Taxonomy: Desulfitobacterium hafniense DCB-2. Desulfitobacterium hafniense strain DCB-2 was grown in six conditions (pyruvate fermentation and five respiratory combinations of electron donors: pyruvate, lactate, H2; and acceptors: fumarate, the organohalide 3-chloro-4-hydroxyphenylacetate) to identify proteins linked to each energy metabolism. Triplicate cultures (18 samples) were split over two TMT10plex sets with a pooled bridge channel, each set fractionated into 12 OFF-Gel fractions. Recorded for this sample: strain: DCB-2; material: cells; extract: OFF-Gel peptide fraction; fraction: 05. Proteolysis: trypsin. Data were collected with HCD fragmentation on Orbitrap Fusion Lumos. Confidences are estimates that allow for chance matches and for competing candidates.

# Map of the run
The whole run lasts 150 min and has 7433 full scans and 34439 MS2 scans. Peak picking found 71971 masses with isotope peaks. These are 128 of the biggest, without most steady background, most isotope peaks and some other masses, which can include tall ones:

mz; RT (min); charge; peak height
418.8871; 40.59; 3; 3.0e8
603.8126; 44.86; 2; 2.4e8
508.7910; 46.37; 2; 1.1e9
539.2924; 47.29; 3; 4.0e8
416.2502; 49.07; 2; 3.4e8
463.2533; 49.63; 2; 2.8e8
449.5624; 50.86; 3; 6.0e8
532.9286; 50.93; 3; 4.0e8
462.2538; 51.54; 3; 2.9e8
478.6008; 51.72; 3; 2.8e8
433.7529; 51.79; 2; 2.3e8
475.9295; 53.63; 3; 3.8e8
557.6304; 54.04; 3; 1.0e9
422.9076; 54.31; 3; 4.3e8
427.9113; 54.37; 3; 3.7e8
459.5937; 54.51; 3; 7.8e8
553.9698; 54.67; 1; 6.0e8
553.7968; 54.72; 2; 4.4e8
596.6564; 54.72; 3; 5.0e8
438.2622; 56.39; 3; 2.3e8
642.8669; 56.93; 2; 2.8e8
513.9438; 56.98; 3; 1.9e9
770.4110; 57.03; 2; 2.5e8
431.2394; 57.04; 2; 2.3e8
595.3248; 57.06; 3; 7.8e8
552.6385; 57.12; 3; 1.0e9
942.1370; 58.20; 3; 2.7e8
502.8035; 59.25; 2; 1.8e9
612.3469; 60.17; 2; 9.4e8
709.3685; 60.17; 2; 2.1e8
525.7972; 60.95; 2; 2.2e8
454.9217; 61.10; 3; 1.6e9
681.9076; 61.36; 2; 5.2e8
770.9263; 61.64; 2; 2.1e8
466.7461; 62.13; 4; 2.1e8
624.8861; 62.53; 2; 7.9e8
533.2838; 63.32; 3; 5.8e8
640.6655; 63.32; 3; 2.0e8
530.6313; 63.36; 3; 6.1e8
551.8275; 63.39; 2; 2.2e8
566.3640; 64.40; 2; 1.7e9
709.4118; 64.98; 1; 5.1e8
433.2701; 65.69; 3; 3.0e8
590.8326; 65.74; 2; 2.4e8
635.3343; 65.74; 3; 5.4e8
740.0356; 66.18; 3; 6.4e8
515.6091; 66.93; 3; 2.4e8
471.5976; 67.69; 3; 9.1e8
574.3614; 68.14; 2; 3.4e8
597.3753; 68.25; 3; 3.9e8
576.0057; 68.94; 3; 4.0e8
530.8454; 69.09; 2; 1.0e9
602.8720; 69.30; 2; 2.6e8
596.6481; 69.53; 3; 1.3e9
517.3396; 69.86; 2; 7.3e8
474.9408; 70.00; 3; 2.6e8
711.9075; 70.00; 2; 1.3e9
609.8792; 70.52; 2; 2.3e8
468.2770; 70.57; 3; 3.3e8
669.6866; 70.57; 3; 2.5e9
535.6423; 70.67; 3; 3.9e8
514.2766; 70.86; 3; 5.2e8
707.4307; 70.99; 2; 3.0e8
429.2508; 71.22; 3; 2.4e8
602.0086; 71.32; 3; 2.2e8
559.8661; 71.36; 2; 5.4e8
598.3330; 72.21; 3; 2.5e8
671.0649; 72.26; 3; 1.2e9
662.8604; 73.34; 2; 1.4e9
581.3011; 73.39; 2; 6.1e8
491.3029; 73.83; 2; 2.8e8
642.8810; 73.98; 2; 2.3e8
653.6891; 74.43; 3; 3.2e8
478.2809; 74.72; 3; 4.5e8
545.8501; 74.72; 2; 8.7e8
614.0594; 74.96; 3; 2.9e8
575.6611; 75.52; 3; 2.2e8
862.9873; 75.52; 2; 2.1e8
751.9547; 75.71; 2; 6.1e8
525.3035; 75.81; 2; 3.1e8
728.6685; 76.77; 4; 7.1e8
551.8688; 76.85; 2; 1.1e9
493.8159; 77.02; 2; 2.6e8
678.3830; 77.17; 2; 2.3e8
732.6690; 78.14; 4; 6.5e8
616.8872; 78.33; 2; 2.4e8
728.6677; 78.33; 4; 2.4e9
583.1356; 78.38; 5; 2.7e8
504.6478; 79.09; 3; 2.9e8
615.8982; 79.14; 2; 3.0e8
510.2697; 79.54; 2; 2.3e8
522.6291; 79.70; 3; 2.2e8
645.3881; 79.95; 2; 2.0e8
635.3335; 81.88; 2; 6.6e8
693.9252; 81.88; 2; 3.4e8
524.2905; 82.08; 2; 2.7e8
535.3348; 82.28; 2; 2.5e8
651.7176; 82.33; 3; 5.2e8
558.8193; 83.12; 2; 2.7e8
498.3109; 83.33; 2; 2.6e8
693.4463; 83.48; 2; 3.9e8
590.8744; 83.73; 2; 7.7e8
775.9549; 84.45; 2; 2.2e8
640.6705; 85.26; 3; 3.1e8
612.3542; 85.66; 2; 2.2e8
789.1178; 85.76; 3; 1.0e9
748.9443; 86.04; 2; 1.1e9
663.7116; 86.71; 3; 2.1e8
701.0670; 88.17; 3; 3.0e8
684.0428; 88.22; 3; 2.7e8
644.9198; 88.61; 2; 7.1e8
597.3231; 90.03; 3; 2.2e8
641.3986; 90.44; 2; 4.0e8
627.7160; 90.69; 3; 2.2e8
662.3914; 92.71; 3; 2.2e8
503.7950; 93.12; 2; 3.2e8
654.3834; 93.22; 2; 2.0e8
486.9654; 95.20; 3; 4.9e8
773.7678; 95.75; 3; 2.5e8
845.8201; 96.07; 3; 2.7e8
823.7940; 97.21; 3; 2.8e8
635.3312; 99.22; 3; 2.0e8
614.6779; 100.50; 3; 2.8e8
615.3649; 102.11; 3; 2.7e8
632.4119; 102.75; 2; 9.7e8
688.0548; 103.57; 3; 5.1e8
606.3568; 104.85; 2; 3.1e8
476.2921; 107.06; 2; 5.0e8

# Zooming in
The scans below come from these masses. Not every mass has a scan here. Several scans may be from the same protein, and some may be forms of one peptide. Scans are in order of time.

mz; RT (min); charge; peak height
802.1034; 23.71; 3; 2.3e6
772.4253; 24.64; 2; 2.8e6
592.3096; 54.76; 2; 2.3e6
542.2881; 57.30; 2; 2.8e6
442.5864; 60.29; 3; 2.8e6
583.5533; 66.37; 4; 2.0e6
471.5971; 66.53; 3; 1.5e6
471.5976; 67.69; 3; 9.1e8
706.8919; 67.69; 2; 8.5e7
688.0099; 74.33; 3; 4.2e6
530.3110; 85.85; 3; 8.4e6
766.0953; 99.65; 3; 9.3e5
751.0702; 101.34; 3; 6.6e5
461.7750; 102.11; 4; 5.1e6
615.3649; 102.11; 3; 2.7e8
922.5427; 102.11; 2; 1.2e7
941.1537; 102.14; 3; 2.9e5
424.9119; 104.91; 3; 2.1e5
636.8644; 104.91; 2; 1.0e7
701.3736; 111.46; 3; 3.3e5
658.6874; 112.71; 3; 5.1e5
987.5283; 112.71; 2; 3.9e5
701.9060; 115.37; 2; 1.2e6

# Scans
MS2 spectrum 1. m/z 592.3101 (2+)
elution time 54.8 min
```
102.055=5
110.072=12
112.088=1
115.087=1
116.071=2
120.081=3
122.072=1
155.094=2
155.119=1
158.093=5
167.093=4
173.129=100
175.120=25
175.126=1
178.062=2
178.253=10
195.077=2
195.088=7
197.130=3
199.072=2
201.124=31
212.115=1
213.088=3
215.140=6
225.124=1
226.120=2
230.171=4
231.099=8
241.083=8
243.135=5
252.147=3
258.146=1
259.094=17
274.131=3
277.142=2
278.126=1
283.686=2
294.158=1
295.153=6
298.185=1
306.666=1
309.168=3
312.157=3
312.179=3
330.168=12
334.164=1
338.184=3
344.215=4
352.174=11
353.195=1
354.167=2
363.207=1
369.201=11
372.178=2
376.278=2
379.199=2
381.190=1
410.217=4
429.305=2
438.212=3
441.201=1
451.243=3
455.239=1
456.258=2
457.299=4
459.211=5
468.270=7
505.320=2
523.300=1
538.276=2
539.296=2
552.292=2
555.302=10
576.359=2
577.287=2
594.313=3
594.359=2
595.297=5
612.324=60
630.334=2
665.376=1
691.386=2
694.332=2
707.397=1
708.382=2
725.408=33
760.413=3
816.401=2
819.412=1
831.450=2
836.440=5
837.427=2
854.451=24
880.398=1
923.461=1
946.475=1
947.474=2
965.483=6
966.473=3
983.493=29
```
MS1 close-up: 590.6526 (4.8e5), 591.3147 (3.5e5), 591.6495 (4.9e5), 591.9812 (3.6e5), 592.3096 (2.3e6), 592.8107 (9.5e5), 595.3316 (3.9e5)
Sequence: SLEEIGSVGHR
Match probability: 0.99
Alternative assignments: nothing close
Protein: Acetate kinase (ackA, B8FRT2)
Assignments:
175.120  y1
312.179  y2
369.201  y3
468.270  y4
555.302  y5
612.324  y6
306.666  y6^2
725.408  y7
363.207  y7^2
854.451  y8
983.493  y9
201.124  b2
330.168  b3
459.211  b4
158.093  y1-NH3
295.153  y2-NH3
352.174  y3-NH3
451.243  y4-NH3
538.276  y5-NH3
594.313  y6-H2O
595.297  y6-NH3
707.397  y7-H2O
708.382  y7-NH3
836.440  y8-H2O
837.427  y8-NH3
965.483  y9-H2O
966.473  y9-NH3
312.157  b3-H2O
441.201  b4-H2O
173.129  a2
167.093  internal-GH-CO
195.088  internal-GH
215.140  internal-LE-CO
225.124  internal-LE-H2O
231.099  internal-EE-CO
241.083  internal-EE-H2O
243.135  internal-LE
258.146  internal-IGS
259.094  internal-EE
294.158  internal-VGH
354.167  internal-LEE-H2O
372.178  internal-LEE
381.190  internal-SVGH
102.055  Imm-E
110.072  Imm-H
112.088  Imm-R-NH3

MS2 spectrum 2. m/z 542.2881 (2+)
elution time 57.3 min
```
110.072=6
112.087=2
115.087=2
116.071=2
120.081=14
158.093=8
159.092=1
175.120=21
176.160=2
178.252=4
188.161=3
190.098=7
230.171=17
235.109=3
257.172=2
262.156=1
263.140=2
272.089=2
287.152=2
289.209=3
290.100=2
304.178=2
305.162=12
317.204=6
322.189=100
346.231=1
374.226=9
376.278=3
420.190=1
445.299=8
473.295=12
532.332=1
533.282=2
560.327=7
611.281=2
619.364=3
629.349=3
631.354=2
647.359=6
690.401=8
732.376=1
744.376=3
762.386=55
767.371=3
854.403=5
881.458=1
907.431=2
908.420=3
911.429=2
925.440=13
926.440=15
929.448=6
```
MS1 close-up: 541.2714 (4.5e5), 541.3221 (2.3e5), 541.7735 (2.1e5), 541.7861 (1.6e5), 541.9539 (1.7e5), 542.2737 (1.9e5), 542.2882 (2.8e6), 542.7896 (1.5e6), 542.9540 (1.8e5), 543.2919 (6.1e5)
Sequence: [+229.1629]-SGVSSDFR
Match probability: 0.99
Alternative assignments: nothing close
Protein: Acetate kinase (ackA, B8FRT2)
Assignments:
175.120  y1
322.189  y2
611.281  y5
767.371  y7
317.204  b1
374.226  b2
473.295  b3
560.327  b4
647.359  b5
762.386  b6
158.093  y1-NH3
304.178  y2-H2O
305.162  y2-NH3
420.190  y3-NH3
629.349  b5-H2O
744.376  b6-H2O
289.209  a1
346.231  a2
445.299  a3
532.332  a4
619.364  a5
533.282  precursor-H2O^2
272.089  internal-SSD-H2O
290.100  internal-SSD
112.087  Imm-R-NH3
120.081  Imm-F
230.171  cleaved tag

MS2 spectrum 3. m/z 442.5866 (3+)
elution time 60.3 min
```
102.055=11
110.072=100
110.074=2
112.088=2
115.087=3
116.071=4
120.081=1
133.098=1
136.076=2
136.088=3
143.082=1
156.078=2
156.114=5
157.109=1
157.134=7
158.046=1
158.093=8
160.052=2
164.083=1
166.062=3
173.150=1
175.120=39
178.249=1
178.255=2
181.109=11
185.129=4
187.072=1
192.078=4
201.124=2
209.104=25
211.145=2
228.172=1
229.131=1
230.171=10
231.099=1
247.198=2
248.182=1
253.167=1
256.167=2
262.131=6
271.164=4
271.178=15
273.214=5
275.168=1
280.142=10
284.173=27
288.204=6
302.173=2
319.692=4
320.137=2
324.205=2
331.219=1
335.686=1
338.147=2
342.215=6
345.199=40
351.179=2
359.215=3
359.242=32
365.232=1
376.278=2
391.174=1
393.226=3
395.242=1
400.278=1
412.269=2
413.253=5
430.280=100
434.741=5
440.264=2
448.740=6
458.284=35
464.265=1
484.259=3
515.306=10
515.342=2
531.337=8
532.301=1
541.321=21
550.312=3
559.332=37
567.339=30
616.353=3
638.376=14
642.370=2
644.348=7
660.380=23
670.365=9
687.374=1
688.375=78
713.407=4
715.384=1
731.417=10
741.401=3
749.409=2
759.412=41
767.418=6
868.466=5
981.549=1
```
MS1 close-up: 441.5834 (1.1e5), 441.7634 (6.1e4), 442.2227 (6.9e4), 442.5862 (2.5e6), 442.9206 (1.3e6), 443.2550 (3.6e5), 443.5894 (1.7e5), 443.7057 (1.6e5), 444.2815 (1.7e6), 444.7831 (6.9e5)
Sequence: [+229.1629]-DLTEAHAAIR
Match probability: 0.99
Alternative assignments: nothing close
Protein: Homocysteine S-methyltransferase (Dhaf_0839, B8FX16)
Assignments:
175.120  y1
288.204  y2
359.242  y3
430.280  y4
567.339  y5
284.173  y5^2
638.376  y6
319.692  y6^2
767.418  y7
868.466  y8
434.741  y8^2
981.549  y9
345.199  b1
458.284  b2
559.332  b3
688.375  b4
759.412  b5
448.740  b6^2
484.259  b7^2
157.109  y1-H2O
158.093  y1-NH3
271.178  y2-NH3
342.215  y3-NH3
412.269  y4-H2O
413.253  y4-NH3
550.312  y5-NH3
749.409  y7-H2O
541.321  b3-H2O
670.365  b4-H2O
741.401  b5-H2O
531.337  a3
660.380  a4
731.417  a5
115.087  internal-AA-CO
143.082  internal-AA
157.134  internal-AI-CO
181.109  internal-AH-CO
185.129  internal-AI
209.104  internal-AH
231.099  internal-TE
256.167  internal-AAI
280.142  internal-AHA
320.137  internal-EAH-H2O
338.147  internal-EAH
351.179  internal-AHAA
393.226  internal-HAAI
102.055  Imm-E
110.072  Imm-H
112.088  Imm-R-NH3
230.171  cleaved tag

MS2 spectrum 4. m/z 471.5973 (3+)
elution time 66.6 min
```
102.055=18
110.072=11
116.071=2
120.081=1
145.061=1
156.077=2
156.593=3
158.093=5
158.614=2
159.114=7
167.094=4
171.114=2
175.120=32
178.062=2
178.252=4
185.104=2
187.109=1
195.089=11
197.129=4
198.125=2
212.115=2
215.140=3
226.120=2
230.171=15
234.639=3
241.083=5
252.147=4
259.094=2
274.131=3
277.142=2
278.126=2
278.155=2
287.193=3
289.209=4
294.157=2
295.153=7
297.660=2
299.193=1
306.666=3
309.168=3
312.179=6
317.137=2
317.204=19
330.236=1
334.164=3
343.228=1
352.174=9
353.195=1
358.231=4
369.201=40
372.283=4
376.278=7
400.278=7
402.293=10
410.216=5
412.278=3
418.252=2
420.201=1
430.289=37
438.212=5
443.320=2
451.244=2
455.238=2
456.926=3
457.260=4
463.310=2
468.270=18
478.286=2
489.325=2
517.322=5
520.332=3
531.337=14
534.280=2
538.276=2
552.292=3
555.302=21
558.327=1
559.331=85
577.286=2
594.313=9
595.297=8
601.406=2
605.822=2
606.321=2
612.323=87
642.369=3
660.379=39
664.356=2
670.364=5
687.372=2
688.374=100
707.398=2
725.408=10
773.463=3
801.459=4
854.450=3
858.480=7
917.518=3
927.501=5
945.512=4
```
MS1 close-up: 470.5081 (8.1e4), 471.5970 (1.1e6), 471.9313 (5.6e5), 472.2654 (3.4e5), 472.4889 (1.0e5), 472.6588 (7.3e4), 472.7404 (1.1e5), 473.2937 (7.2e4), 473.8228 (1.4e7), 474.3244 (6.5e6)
Against scan 1, the neutral mass is about 229.16 Da heavier. Shared peaks include scan 1's y2, y3, y4, y5, y6, y6^2, y7 and y8. Shifted by that mass: scan 1's b2 to 430.289, b3 to 559.331, b4 to 688.374.
Sequence: [+229.1629]-SLEEIGSVGHR
Match probability: 0.99
Alternative assignments: nothing close
Protein: Acetate kinase (ackA, B8FRT2)
Assignments:
175.120  y1
312.179  y2
156.593  y2^2
369.201  y3
185.104  y3^2
468.270  y4
234.639  y4^2
555.302  y5
278.155  y5^2
612.323  y6
306.666  y6^2
725.408  y7
854.450  y8
317.204  b1
430.289  b2
559.331  b3
688.374  b4
801.459  b5
858.480  b6
945.512  b7
158.093  y1-NH3
295.153  y2-NH3
352.174  y3-NH3
451.244  y4-NH3
538.276  y5-NH3
594.313  y6-H2O
595.297  y6-NH3
297.660  y6-H2O^2
707.398  y7-H2O
412.278  b2-H2O
670.364  b4-H2O
927.501  b7-H2O
289.209  a1
402.293  a2
531.337  a3
660.379  a4
773.463  a5
917.518  a7
145.061  internal-GS
159.114  internal-SV-CO
167.094  internal-GH-CO
171.114  internal-IG
187.109  internal-SV
195.089  internal-GH
241.083  internal-EE-H2O
259.094  internal-EE
294.157  internal-VGH
102.055  Imm-E
110.072  Imm-H
230.171  cleaved tag

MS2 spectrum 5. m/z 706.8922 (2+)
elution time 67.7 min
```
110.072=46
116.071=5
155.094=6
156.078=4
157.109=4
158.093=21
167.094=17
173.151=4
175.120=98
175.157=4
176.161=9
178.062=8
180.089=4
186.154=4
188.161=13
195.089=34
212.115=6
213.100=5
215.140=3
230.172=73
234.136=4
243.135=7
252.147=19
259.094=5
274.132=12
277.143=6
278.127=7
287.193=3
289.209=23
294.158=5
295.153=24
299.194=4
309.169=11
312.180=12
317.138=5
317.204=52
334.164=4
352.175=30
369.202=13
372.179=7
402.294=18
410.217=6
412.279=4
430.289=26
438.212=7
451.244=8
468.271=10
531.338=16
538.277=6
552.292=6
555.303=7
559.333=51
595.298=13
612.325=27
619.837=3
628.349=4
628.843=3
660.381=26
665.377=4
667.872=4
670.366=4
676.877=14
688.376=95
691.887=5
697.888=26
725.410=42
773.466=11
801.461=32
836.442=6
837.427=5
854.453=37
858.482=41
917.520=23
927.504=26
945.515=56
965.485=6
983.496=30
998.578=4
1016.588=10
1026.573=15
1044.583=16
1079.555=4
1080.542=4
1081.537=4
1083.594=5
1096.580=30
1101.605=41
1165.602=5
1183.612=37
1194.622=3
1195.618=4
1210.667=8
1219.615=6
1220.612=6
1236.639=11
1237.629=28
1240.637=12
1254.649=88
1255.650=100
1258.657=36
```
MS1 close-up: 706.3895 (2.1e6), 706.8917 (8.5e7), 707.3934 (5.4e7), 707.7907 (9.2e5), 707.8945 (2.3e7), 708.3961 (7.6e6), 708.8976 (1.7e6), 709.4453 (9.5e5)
Same neutral mass as scan 4, at another charge. Shared peaks include that scan's y1, y2, y3, y4, y5, y6, y7 and y8.
Sequence: [+229.1629]-SLEEIGSVGHR
Match probability: 0.99
Alternative assignments: nothing close
Protein: Acetate kinase (ackA, B8FRT2)
Assignments:
175.120  y1
312.180  y2
369.202  y3
468.271  y4
555.303  y5
612.325  y6
725.410  y7
854.453  y8
983.496  y9
1096.580  y10
317.204  b1
430.289  b2
559.333  b3
688.376  b4
801.461  b5
858.482  b6
945.515  b7
1044.583  b8
1101.605  b9
619.837  b10^2
157.109  y1-H2O
158.093  y1-NH3
295.153  y2-NH3
352.175  y3-NH3
451.244  y4-NH3
538.277  y5-NH3
595.298  y6-NH3
836.442  y8-H2O
837.427  y8-NH3
965.485  y9-H2O
1079.555  y10-NH3
412.279  b2-H2O
670.366  b4-H2O
927.504  b7-H2O
1026.573  b8-H2O
1083.594  b9-H2O
289.209  a1
402.294  a2
531.338  a3
660.381  a4
773.466  a5
917.520  a7
1016.588  a8
697.888  precursor-H2O^2
167.094  internal-GH-CO
195.089  internal-GH
215.140  internal-LE-CO
243.135  internal-LE
259.094  internal-EE
294.158  internal-VGH
372.179  internal-LEE
110.072  Imm-H
230.172  cleaved tag

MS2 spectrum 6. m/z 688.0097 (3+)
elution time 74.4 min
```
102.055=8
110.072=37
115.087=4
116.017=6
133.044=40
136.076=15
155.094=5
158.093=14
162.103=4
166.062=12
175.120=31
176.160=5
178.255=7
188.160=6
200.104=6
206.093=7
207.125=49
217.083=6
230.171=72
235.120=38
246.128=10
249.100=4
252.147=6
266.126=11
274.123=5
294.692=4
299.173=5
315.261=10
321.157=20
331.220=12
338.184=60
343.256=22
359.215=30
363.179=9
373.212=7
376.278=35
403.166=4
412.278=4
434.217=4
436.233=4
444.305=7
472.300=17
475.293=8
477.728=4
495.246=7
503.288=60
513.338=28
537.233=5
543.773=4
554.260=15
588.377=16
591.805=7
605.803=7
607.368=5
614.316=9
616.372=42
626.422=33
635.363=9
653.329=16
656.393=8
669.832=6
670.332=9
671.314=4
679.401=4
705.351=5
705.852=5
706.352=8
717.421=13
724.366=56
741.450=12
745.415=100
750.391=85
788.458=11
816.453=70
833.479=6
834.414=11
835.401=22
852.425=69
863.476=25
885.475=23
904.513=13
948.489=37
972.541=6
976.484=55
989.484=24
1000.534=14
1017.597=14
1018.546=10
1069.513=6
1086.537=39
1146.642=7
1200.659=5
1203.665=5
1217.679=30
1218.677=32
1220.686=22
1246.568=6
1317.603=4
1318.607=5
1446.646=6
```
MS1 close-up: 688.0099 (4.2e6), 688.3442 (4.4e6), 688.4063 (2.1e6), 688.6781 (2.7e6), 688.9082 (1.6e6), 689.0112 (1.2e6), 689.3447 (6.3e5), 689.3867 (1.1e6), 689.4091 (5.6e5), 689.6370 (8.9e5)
Sequence: [+229.1629]-LC[+57.0215]IEAC[+57.0215]PHQAVSEYR
Match probability: 0.99
Alternative assignments: nothing close
Protein: Ferredoxin (Dhaf_3403, B8FPI9)
Assignments:
175.120  y1
338.184  y2
554.260  y4
653.329  y5
724.366  y6
852.425  y7
989.484  y8
495.246  y8^2
1086.537  y9
543.773  y9^2
1246.568  y10
1317.603  y11
1446.646  y12
343.256  b1
503.288  b2
616.372  b3
745.415  b4
816.453  b5
976.484  b6
605.803  b8^2
669.832  b9^2
705.351  b10^2
158.093  y1-NH3
321.157  y2-NH3
537.233  y4-NH3
706.352  y6-H2O
834.414  y7-H2O
835.401  y7-NH3
1069.513  y9-NH3
315.261  a1
475.293  a2
588.377  a3
717.421  a4
788.458  a5
948.489  a6
200.104  internal-QA
207.125  internal-PH-CO
217.083  internal-SE
235.120  internal-PH
246.128  internal-C[+57.0215]I-CO
266.126  internal-HQ
274.123  internal-C[+57.0215]I
299.173  internal-QAV
363.179  internal-PHQ
403.166  internal-C[+57.0215]IE
434.217  internal-PHQA
436.233  internal-HQAV
102.055  Imm-E
110.072  Imm-H
133.044  Imm-C(cam)
136.076  Imm-Y
230.171  cleaved tag
670.332  b9^2 isotope
705.852  b10^2 isotope
1318.607  y11 isotope

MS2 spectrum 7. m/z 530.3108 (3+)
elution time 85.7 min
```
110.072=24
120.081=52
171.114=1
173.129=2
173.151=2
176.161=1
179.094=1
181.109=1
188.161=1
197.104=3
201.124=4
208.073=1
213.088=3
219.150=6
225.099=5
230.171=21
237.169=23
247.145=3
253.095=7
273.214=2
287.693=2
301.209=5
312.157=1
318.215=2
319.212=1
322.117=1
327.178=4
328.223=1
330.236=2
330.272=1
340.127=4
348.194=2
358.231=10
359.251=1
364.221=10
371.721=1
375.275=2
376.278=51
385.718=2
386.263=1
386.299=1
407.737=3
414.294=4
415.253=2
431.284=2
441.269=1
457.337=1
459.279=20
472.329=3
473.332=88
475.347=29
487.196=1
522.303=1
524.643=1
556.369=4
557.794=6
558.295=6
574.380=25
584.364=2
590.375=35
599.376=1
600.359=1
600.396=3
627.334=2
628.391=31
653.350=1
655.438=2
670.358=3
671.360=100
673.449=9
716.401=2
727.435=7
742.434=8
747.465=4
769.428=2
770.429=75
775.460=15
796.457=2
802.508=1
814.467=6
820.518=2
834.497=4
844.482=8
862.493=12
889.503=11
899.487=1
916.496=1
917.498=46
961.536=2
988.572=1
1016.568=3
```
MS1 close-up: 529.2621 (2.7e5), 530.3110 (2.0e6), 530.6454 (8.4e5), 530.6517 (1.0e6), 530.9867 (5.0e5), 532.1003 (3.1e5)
Sequence: [+229.1629]-ALDVFSHDVK[+229.1629]
Match probability: 0.99
Alternative assignments: nothing close
Protein: Acetate kinase (ackA, B8FRT2)
Assignments:
376.278  y1
475.347  y2
590.375  y3
727.435  y4
364.221  y4^2
814.467  y5
407.737  y5^2
961.536  y6
301.209  b1
414.294  b2
628.391  b4
775.460  b5
862.493  b6
557.794  b8^2
359.251  y1-NH3
457.337  y2-H2O
796.457  y5-H2O
844.482  b6-H2O
273.214  a1
386.299  a2
600.396  a4
747.465  a5
834.497  a6
322.117  internal-SHD-H2O
340.127  internal-SHD
487.196  internal-FSHD
110.072  Imm-H
120.081  Imm-F
230.171  cleaved tag
558.295  b8^2 isotope

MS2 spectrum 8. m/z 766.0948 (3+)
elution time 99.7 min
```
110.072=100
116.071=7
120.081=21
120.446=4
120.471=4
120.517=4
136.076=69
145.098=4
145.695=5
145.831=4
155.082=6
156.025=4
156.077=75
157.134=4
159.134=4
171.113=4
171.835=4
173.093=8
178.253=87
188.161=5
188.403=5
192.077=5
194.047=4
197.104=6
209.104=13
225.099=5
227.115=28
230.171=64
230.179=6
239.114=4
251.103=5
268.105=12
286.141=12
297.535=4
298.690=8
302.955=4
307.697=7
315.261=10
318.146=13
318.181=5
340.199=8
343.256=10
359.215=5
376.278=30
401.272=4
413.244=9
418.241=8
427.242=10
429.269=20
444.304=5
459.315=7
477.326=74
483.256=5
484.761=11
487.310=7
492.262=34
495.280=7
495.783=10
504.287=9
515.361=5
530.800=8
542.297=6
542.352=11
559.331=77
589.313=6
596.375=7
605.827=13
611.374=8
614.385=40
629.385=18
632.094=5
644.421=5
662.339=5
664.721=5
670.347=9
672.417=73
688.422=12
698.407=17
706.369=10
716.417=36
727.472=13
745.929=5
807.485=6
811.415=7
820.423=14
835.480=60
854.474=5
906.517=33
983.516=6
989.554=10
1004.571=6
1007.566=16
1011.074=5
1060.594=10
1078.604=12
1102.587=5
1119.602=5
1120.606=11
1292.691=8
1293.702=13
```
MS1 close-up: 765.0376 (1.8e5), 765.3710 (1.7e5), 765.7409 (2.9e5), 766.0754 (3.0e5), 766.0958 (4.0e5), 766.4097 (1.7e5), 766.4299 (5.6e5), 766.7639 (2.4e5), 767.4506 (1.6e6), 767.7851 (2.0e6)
Sequence: [+229.1629]-ITDIYATAVDYNLHTK[+229.1629]
Match probability: 0.99
Alternative assignments: nothing close
Protein: Cell filamentation protein Fic (Dhaf_1490, B8FP17)
Assignments:
376.278  y1
477.326  y2
614.385  y3
307.697  y3^2
727.472  y4
1004.571  y6
1119.602  y7
343.256  b1
444.304  b2
559.331  b3
672.417  b4
835.480  b5
906.517  b6
1007.566  b7
1078.604  b8
1292.691  b10
459.315  y2-H2O
596.375  y3-H2O
298.690  y3-H2O^2
1102.587  y7-NH3
989.554  b7-H2O
1060.594  b8-H2O
315.261  a1
644.421  a4
807.485  a5
145.098  internal-AT-CO
155.082  internal-AT-H2O
171.113  internal-AV
173.093  internal-AT
239.114  internal-HT
286.141  internal-AVD
110.072  Imm-H
136.076  Imm-Y
230.171  cleaved tag

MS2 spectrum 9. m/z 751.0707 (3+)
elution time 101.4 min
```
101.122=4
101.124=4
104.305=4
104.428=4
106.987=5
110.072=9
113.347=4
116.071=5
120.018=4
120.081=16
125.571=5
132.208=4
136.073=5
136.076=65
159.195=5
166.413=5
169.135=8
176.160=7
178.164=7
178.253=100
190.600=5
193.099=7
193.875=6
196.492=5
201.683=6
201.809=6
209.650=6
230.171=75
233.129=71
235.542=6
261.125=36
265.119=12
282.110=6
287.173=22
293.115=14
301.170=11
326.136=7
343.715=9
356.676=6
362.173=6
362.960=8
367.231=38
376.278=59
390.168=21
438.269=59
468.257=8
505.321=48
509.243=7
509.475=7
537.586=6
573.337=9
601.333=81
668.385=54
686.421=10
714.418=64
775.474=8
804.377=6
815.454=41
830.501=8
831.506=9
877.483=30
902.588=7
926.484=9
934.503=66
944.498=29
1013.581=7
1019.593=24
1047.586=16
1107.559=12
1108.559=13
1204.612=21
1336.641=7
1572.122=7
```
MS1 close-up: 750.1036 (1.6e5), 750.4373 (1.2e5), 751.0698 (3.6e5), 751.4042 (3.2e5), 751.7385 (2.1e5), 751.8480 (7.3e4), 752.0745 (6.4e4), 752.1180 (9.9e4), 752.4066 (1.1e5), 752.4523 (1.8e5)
Sequence: [+229.1629]-HAYLYGLPYEFYEK[+229.1629]
Match probability: 0.99
Alternative assignments: nothing close
Protein: Acetate kinase (ackA, B8FRT2)
Assignments:
376.278  y1
505.321  y2
668.385  y3
815.454  y4
944.498  y5
1107.559  y6
1204.612  y7
367.231  b1
438.269  b2
601.333  b3
301.170  b3^2
714.418  b4
877.483  b5
934.503  b6
1047.586  b7
926.484  y5-H2O
573.337  a3
686.421  a4
1019.593  a7
233.129  internal-PY-CO
261.125  internal-PY
265.119  internal-YE-CO
293.115  internal-YE
390.168  internal-PYE
110.072  Imm-H
120.081  Imm-F
136.076  Imm-Y
230.171  cleaved tag
1108.559  y6 isotope

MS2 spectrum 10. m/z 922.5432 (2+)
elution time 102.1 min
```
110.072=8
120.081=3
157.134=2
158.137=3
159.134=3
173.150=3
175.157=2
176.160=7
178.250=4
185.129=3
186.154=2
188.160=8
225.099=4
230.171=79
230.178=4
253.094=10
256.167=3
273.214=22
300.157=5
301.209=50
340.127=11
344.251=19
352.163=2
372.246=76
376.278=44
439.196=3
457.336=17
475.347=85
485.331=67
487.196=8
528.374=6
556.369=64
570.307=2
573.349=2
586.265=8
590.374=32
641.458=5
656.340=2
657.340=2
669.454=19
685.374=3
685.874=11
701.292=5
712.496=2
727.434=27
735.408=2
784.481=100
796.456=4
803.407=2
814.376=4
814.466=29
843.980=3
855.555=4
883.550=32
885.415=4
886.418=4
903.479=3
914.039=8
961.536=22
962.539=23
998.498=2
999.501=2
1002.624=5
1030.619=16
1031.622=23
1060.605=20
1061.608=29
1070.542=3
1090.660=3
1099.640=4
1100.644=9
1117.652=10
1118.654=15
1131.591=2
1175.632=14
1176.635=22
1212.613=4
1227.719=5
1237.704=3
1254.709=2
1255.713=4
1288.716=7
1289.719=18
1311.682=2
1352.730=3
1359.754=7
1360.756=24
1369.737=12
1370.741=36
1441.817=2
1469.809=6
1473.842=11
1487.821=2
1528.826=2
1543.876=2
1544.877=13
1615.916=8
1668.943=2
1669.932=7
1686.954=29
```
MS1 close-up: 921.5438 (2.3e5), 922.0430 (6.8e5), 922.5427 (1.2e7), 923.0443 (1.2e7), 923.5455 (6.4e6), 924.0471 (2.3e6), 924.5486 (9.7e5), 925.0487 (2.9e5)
Relative to scan 7, this peptide measures about 255.16 Da heavier. Recurring here: scan 7's b1, y1, y2, y3, y4, y5 and y6. Moved by the same mass, divided by the ion's charge: that scan's b2 to 669.454 (b5 here), b4 to 883.550 (b7 here), b5 to 1030.619 (b8 here), b6 to 1117.652 (b9 here), b8^2 to 685.374 (b11^2 here).
Sequence: [+229.1629]-AALALDVFSHDVK[+229.1629]
Match probability: 0.99
Alternative assignments: nothing close
Protein: Acetate kinase (ackA, B8FRT2)
Assignments:
376.278  y1
475.347  y2
590.374  y3
727.434  y4
814.466  y5
961.536  y6
1060.605  y7
1175.632  y8
1288.716  y9
1359.754  y10
1543.876  y12
301.209  b1
372.246  b2
485.331  b3
556.369  b4
669.454  b5
784.481  b6
883.550  b7
1030.619  b8
1117.652  b9
1254.709  b10
1369.737  b11
685.374  b11^2
573.349  y3-NH3
796.456  y5-H2O
1099.640  b9-H2O
273.214  a1
344.251  a2
457.336  a3
528.374  a4
641.458  a5
855.555  a7
1002.624  a8
157.134  internal-AL-CO
185.129  internal-AL
225.099  internal-SH
253.094  internal-HD
256.167  internal-ALA
300.157  internal-ALD
340.127  internal-SHD
352.163  internal-HDV
439.196  internal-SHDV
487.196  internal-FSHD
110.072  Imm-H
120.081  Imm-F
230.171  cleaved tag
962.539  y6 isotope

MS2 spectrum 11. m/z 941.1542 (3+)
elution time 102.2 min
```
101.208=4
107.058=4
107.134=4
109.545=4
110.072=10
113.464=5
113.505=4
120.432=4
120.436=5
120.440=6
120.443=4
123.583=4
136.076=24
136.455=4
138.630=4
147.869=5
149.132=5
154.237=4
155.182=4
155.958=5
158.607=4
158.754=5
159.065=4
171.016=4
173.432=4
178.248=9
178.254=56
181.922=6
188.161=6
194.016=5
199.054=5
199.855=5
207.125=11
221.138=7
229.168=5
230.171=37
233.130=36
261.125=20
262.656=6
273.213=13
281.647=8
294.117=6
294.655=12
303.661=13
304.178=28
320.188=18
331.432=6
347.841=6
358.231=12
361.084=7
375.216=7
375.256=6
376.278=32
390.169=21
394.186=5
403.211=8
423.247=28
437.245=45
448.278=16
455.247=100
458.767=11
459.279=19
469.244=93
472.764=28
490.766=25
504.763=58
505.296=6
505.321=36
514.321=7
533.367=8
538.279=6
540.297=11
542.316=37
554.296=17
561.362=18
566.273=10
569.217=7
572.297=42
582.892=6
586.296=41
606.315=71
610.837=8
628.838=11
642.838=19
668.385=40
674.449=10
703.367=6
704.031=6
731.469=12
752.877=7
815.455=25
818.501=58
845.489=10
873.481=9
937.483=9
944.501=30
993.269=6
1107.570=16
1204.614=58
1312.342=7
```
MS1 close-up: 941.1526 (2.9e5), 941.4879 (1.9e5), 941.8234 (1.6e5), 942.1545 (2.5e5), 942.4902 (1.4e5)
Against scan 9, this peptide measures about 570.25 Da heavier. The peaks in common include that scan's y1, y2, y3, y4, y5, y6 and y7. Shifted by that mass, divided by the ion's charge: that scan's b1 to 937.483 (b6 here), b3^2 to 586.296 (b8^2 here).
Sequence: [+229.1629]-QTM[+15.9949]PPHAYLYGLPYEFYEK[+229.1629]
Match probability: 0.99
Alternative assignments: nothing close
Protein: Acetate kinase (ackA, B8FRT2)
Assignments:
376.278  y1
505.321  y2
668.385  y3
815.455  y4
944.501  y5
1107.570  y6
1204.614  y7
358.231  b1
459.279  b2
606.315  b3
703.367  b4
937.483  b6
469.244  b6^2
504.763  b7^2
586.296  b8^2
642.838  b9^2
752.877  b11^2
542.316  b3-CH4SO
873.481  b6-CH4SO
390.169  internal-PYE
403.211  internal-PPHA
566.273  internal-PPHAY
110.072  Imm-H
136.076  Imm-Y
230.171  cleaved tag

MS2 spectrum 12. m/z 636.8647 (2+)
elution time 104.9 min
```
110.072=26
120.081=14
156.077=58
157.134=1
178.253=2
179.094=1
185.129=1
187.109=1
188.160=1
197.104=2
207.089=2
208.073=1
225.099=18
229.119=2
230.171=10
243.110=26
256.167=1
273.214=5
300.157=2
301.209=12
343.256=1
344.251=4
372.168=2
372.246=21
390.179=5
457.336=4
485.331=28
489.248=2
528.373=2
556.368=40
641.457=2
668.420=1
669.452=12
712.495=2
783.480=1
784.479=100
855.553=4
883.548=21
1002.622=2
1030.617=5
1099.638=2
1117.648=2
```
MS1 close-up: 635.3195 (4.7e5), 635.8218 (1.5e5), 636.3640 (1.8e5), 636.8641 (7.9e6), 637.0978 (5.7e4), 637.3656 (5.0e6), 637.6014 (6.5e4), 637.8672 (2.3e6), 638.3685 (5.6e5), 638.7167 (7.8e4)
Relative to scan 10, this peptide measures about 571.36 Da lighter. The peaks in common include that scan's b2, b3, b4, b5, b6, b7, b8 and b9. Shifted by that mass: scan 10's y4 to 156.077 (y1 here), y5 to 243.110 (y2 here), y6 to 390.179 (y3 here), y7 to 489.248 (y4 here).
Sequence: [+229.1629]-AALALDVFSH
Match probability: 0.99
Alternative assignments: nothing close
Protein: Acetate kinase (ackA, B8FRT2)
Assignments:
156.077  y1
243.110  y2
390.179  y3
489.248  y4
301.209  b1
372.246  b2
485.331  b3
556.368  b4
669.452  b5
784.479  b6
883.548  b7
1030.617  b8
1117.648  b9
225.099  y2-H2O
372.168  y3-H2O
1099.638  b9-H2O
273.214  a1
344.251  a2
457.336  a3
528.373  a4
641.457  a5
855.553  a7
1002.622  a8
157.134  internal-AL-CO
185.129  internal-AL
229.119  internal-LD
256.167  internal-ALA
300.157  internal-ALD
110.072  Imm-H
120.081  Imm-F
230.171  cleaved tag

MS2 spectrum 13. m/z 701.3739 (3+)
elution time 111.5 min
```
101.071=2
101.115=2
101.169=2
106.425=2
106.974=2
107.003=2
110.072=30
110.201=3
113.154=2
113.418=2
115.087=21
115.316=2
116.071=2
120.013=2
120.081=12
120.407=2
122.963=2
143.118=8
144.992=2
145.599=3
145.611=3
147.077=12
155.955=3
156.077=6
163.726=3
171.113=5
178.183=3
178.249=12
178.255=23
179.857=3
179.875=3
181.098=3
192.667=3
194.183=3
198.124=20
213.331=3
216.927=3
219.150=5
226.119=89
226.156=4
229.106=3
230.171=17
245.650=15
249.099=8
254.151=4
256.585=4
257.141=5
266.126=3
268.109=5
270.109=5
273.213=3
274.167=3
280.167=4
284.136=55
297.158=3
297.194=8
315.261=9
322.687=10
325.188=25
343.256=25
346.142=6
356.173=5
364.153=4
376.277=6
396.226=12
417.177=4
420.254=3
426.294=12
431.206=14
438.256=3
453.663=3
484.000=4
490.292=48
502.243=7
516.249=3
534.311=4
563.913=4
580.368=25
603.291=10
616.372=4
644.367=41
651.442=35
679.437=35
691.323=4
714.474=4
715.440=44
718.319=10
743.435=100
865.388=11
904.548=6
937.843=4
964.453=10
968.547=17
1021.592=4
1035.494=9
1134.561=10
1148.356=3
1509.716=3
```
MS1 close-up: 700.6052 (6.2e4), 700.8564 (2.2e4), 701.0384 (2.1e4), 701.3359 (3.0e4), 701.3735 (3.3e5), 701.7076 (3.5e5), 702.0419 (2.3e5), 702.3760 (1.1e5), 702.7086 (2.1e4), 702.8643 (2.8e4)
Sequence: [+229.1629]-LM[+15.9949]PGVPQVAVFDTAFHQ
Match probability: 0.99
Alternative assignments: nothing close
Protein: Acetate kinase (ackA, B8FRT2)
Assignments:
147.077  y1
284.136  y2
431.206  y3
502.243  y4
603.291  y5
718.319  y6
865.388  y7
964.453  y8
1035.494  y9
1134.561  y10
343.256  b1
490.292  b2
644.367  b4
743.435  b5
968.547  b7
266.126  y2-H2O
426.294  b2-CH4SO
580.368  b4-CH4SO
679.437  b5-CH4SO
904.548  b7-CH4SO
315.261  a1
616.372  a4
715.440  a5
143.118  internal-VA-CO
171.113  internal-VA
198.124  internal-PQ-CO
226.119  internal-PQ
254.151  internal-PGV
325.188  internal-VPQ
346.142  internal-FDT-H2O
356.173  internal-AFH
364.153  internal-FDT
396.226  internal-PQVA
101.071  Imm-Q
110.072  Imm-H
120.081  Imm-F
230.171  cleaved tag

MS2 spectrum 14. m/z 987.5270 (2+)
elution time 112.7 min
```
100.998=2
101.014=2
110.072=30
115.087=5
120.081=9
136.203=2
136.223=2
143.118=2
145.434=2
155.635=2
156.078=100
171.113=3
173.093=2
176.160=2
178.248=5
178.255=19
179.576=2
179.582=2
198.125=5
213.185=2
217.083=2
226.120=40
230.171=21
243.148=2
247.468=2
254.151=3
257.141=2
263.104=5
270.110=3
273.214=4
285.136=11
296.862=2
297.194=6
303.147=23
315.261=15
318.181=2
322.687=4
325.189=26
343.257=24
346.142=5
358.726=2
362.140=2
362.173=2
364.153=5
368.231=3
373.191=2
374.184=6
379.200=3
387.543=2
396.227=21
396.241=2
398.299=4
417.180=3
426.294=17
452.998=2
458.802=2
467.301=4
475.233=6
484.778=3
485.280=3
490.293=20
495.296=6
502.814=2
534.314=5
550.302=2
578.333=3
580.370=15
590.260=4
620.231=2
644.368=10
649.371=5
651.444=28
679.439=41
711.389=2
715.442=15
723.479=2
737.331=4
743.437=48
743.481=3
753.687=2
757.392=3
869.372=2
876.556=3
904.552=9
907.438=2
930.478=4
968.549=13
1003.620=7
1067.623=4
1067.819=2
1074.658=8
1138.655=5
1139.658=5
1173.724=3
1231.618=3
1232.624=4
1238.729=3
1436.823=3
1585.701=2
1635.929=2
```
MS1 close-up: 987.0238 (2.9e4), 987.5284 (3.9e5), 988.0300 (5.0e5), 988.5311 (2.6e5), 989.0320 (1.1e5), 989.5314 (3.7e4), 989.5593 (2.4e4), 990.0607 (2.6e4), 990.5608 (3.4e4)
Relative to scan 13, this peptide measures about 128.06 Da lighter. Shared peaks include that scan's b1, b2, b4, b5 and b7. Shifted by that mass: scan 13's y2 to 156.078 (y1 here), y3 to 303.147 (y2 here), y4 to 374.184 (y3 here), y5 to 475.233 (y4 here), y6 to 590.260 (y5 here).
Sequence: [+229.1629]-LM[+15.9949]PGVPQVAVFDTAFH
Match probability: 0.98
Alternative assignments: nothing close
Protein: Acetate kinase (ackA, B8FRT2)
Assignments:
156.078  y1
303.147  y2
374.184  y3
475.233  y4
590.260  y5
737.331  y6
907.438  y8
1231.618  y11
343.257  b1
490.293  b2
644.368  b4
743.437  b5
968.549  b7
1067.623  b8
1138.655  b9
285.136  y2-H2O
426.294  b2-CH4SO
580.370  b4-CH4SO
679.439  b5-CH4SO
904.552  b7-CH4SO
1003.620  b8-CH4SO
1074.658  b9-CH4SO
1173.724  b10-CH4SO
315.261  a1
715.442  a5
143.118  internal-VA-CO
171.113  internal-VA
173.093  internal-TA
198.125  internal-PQ-CO
217.083  internal-DT
226.120  internal-PQ
254.151  internal-PGV
263.104  internal-FD
318.181  internal-AVF
325.189  internal-VPQ
346.142  internal-FDT-H2O
362.173  internal-VFD
364.153  internal-FDT
396.227  internal-PQVA
495.296  internal-PQVAV
578.333  internal-PGVPQV
110.072  Imm-H
120.081  Imm-F
230.171  cleaved tag
1139.658  b9 isotope

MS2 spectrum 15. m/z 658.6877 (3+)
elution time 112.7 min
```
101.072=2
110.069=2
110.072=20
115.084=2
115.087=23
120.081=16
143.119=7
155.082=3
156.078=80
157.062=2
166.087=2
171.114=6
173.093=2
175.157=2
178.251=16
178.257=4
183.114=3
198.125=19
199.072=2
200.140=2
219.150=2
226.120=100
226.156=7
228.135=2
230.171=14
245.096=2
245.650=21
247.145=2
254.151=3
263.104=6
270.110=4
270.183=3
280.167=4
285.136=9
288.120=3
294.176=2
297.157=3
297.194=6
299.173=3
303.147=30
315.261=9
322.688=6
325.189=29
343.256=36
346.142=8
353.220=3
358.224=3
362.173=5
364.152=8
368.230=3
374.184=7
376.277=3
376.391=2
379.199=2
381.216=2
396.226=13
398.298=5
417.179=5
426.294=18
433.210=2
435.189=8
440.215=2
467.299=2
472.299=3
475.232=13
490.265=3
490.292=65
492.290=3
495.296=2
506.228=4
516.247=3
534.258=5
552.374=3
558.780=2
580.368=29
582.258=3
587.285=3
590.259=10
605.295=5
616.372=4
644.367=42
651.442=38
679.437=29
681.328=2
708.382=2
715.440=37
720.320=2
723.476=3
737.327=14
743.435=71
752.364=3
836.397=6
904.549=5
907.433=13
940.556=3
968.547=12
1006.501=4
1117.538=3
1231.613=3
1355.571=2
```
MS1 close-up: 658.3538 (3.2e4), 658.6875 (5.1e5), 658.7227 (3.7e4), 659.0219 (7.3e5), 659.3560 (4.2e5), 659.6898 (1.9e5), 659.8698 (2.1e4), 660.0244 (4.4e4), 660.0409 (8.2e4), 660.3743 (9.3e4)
Same neutral mass as scan 14, at another charge and at about the same time. Recurring here: scan 14's y1, y2, y3, y4, y5, y6, y8 and y11.
Sequence: [+229.1629]-LM[+15.9949]PGVPQVAVFDTAFH
Match probability: 0.99
Alternative assignments: nothing close
Protein: Acetate kinase (ackA, B8FRT2)
Assignments:
156.078  y1
303.147  y2
374.184  y3
475.232  y4
590.259  y5
737.327  y6
836.397  y7
907.433  y8
1006.501  y9
1231.613  y11
343.256  b1
490.292  b2
644.367  b4
743.435  b5
968.547  b7
285.136  y2-H2O
1117.538  y10-NH3
558.780  y10-H2O^2
426.294  b2-CH4SO
580.368  b4-CH4SO
679.437  b5-CH4SO
904.549  b7-CH4SO
315.261  a1
616.372  a4
715.440  a5
940.556  a7
143.119  internal-VA-CO
155.082  internal-PG
171.114  internal-VA
173.093  internal-TA
198.125  internal-PQ-CO
200.140  internal-QV-CO
219.150  internal-VF-CO
226.120  internal-PQ
228.135  internal-QV
245.096  internal-M[+15.9949]P
247.145  internal-VF
254.151  internal-PGV
263.104  internal-FD
270.110  internal-DTA-H2O
270.183  internal-VAV
288.120  internal-DTA
299.173  internal-QVA
325.189  internal-VPQ
346.142  internal-FDT-H2O
362.173  internal-VFD
364.152  internal-FDT
396.226  internal-PQVA
433.210  internal-AVFD
435.189  internal-FDTA
495.296  internal-PQVAV
101.072  Imm-Q
110.072  Imm-H
120.081  Imm-F
230.171  cleaved tag

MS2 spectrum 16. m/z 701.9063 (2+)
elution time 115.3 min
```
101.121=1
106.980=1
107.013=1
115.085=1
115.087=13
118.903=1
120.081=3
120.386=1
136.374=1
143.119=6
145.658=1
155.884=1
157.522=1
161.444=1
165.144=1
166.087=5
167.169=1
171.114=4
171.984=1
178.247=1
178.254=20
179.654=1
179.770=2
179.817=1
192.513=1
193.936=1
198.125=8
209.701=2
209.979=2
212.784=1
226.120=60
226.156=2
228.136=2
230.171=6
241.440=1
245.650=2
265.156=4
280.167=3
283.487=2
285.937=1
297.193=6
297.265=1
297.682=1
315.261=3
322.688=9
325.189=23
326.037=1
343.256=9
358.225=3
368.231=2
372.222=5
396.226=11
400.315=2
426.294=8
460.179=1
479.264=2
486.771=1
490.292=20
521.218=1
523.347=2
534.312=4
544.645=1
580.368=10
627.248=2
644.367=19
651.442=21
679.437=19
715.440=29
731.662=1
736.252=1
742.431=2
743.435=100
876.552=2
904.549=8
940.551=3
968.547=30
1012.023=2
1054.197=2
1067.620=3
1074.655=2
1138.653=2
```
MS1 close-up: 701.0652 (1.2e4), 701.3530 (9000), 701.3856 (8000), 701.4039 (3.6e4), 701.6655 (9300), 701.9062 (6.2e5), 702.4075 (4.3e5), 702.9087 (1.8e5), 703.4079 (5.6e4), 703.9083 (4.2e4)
Against scan 14, this peptide measures about 571.24 Da lighter. Recurring here: scan 14's b1, b2, b4, b5, b7, b8 and b9. Moved by the same mass: that scan's y6 to 166.087 (y1 here).
Sequence: [+229.1629]-LM[+15.9949]PGVPQVAVF
Match probability: 0.98
Alternative assignments: nothing close
Protein: Acetate kinase (ackA, B8FRT2)
Assignments:
166.087  y1
265.156  y2
343.256  b1
490.292  b2
644.367  b4
743.435  b5
968.547  b7
1067.620  b8
1138.653  b9
426.294  b2-CH4SO
523.347  b3-CH4SO
580.368  b4-CH4SO
679.437  b5-CH4SO
904.549  b7-CH4SO
1074.655  b9-CH4SO
315.261  a1
715.440  a5
940.551  a7
325.189  internal-VPQ
396.226  internal-PQVA
479.264  internal-PGVPQ
120.081  Imm-F
230.171  cleaved tag

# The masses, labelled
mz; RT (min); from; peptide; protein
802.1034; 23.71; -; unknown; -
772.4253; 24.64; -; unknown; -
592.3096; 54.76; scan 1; SLEEIGSVGHR; ackA
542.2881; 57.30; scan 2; [+229.1629]-SGVSSDFR; ackA
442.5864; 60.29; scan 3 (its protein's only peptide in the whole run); [+229.1629]-DLTEAHAAIR; Homocysteine S-methyltransferase (B8FX16) (rests on one peptide)
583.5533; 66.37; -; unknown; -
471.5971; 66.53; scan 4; [+229.1629]-SLEEIGSVGHR; ackA
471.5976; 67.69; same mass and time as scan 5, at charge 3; [+229.1629]-SLEEIGSVGHR; ackA
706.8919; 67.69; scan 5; [+229.1629]-SLEEIGSVGHR; ackA
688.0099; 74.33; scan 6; [+229.1629]-LC[+57.0215]IEAC[+57.0215]PHQAVSEYR; Ferredoxin (B8FPI9)
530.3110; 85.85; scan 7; [+229.1629]-ALDVFSHDVK[+229.1629]; ackA
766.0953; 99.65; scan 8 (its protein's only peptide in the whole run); [+229.1629]-ITDIYATAVDYNLHTK[+229.1629]; Cell filamentation protein Fic (B8FP17) (rests on one peptide)
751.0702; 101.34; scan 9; [+229.1629]-HAYLYGLPYEFYEK[+229.1629]; ackA
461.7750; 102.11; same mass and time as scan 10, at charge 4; [+229.1629]-AALALDVFSHDVK[+229.1629]; ackA
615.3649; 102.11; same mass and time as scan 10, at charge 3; [+229.1629]-AALALDVFSHDVK[+229.1629]; ackA
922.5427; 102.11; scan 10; [+229.1629]-AALALDVFSHDVK[+229.1629]; ackA
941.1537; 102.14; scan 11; [+229.1629]-QTM[+15.9949]PPHAYLYGLPYEFYEK[+229.1629]; ackA
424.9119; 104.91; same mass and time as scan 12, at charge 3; [+229.1629]-AALALDVFSH; ackA
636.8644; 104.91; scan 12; [+229.1629]-AALALDVFSH; ackA
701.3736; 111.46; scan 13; [+229.1629]-LM[+15.9949]PGVPQVAVFDTAFHQ; ackA
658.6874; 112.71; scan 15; [+229.1629]-LM[+15.9949]PGVPQVAVFDTAFH; ackA
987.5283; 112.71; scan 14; [+229.1629]-LM[+15.9949]PGVPQVAVFDTAFH; ackA
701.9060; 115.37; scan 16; [+229.1629]-LM[+15.9949]PGVPQVAVF; ackA

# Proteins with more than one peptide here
- Scans 1, 2, 4, 5, 7, 9, 10, 11, 12, 13, 14, 15 and 16: 10 peptides of Acetate kinase (ackA, B8FRT2). These scans cover residues 81-91, 137-171, 278-285 and 298-310 of its 399 residues.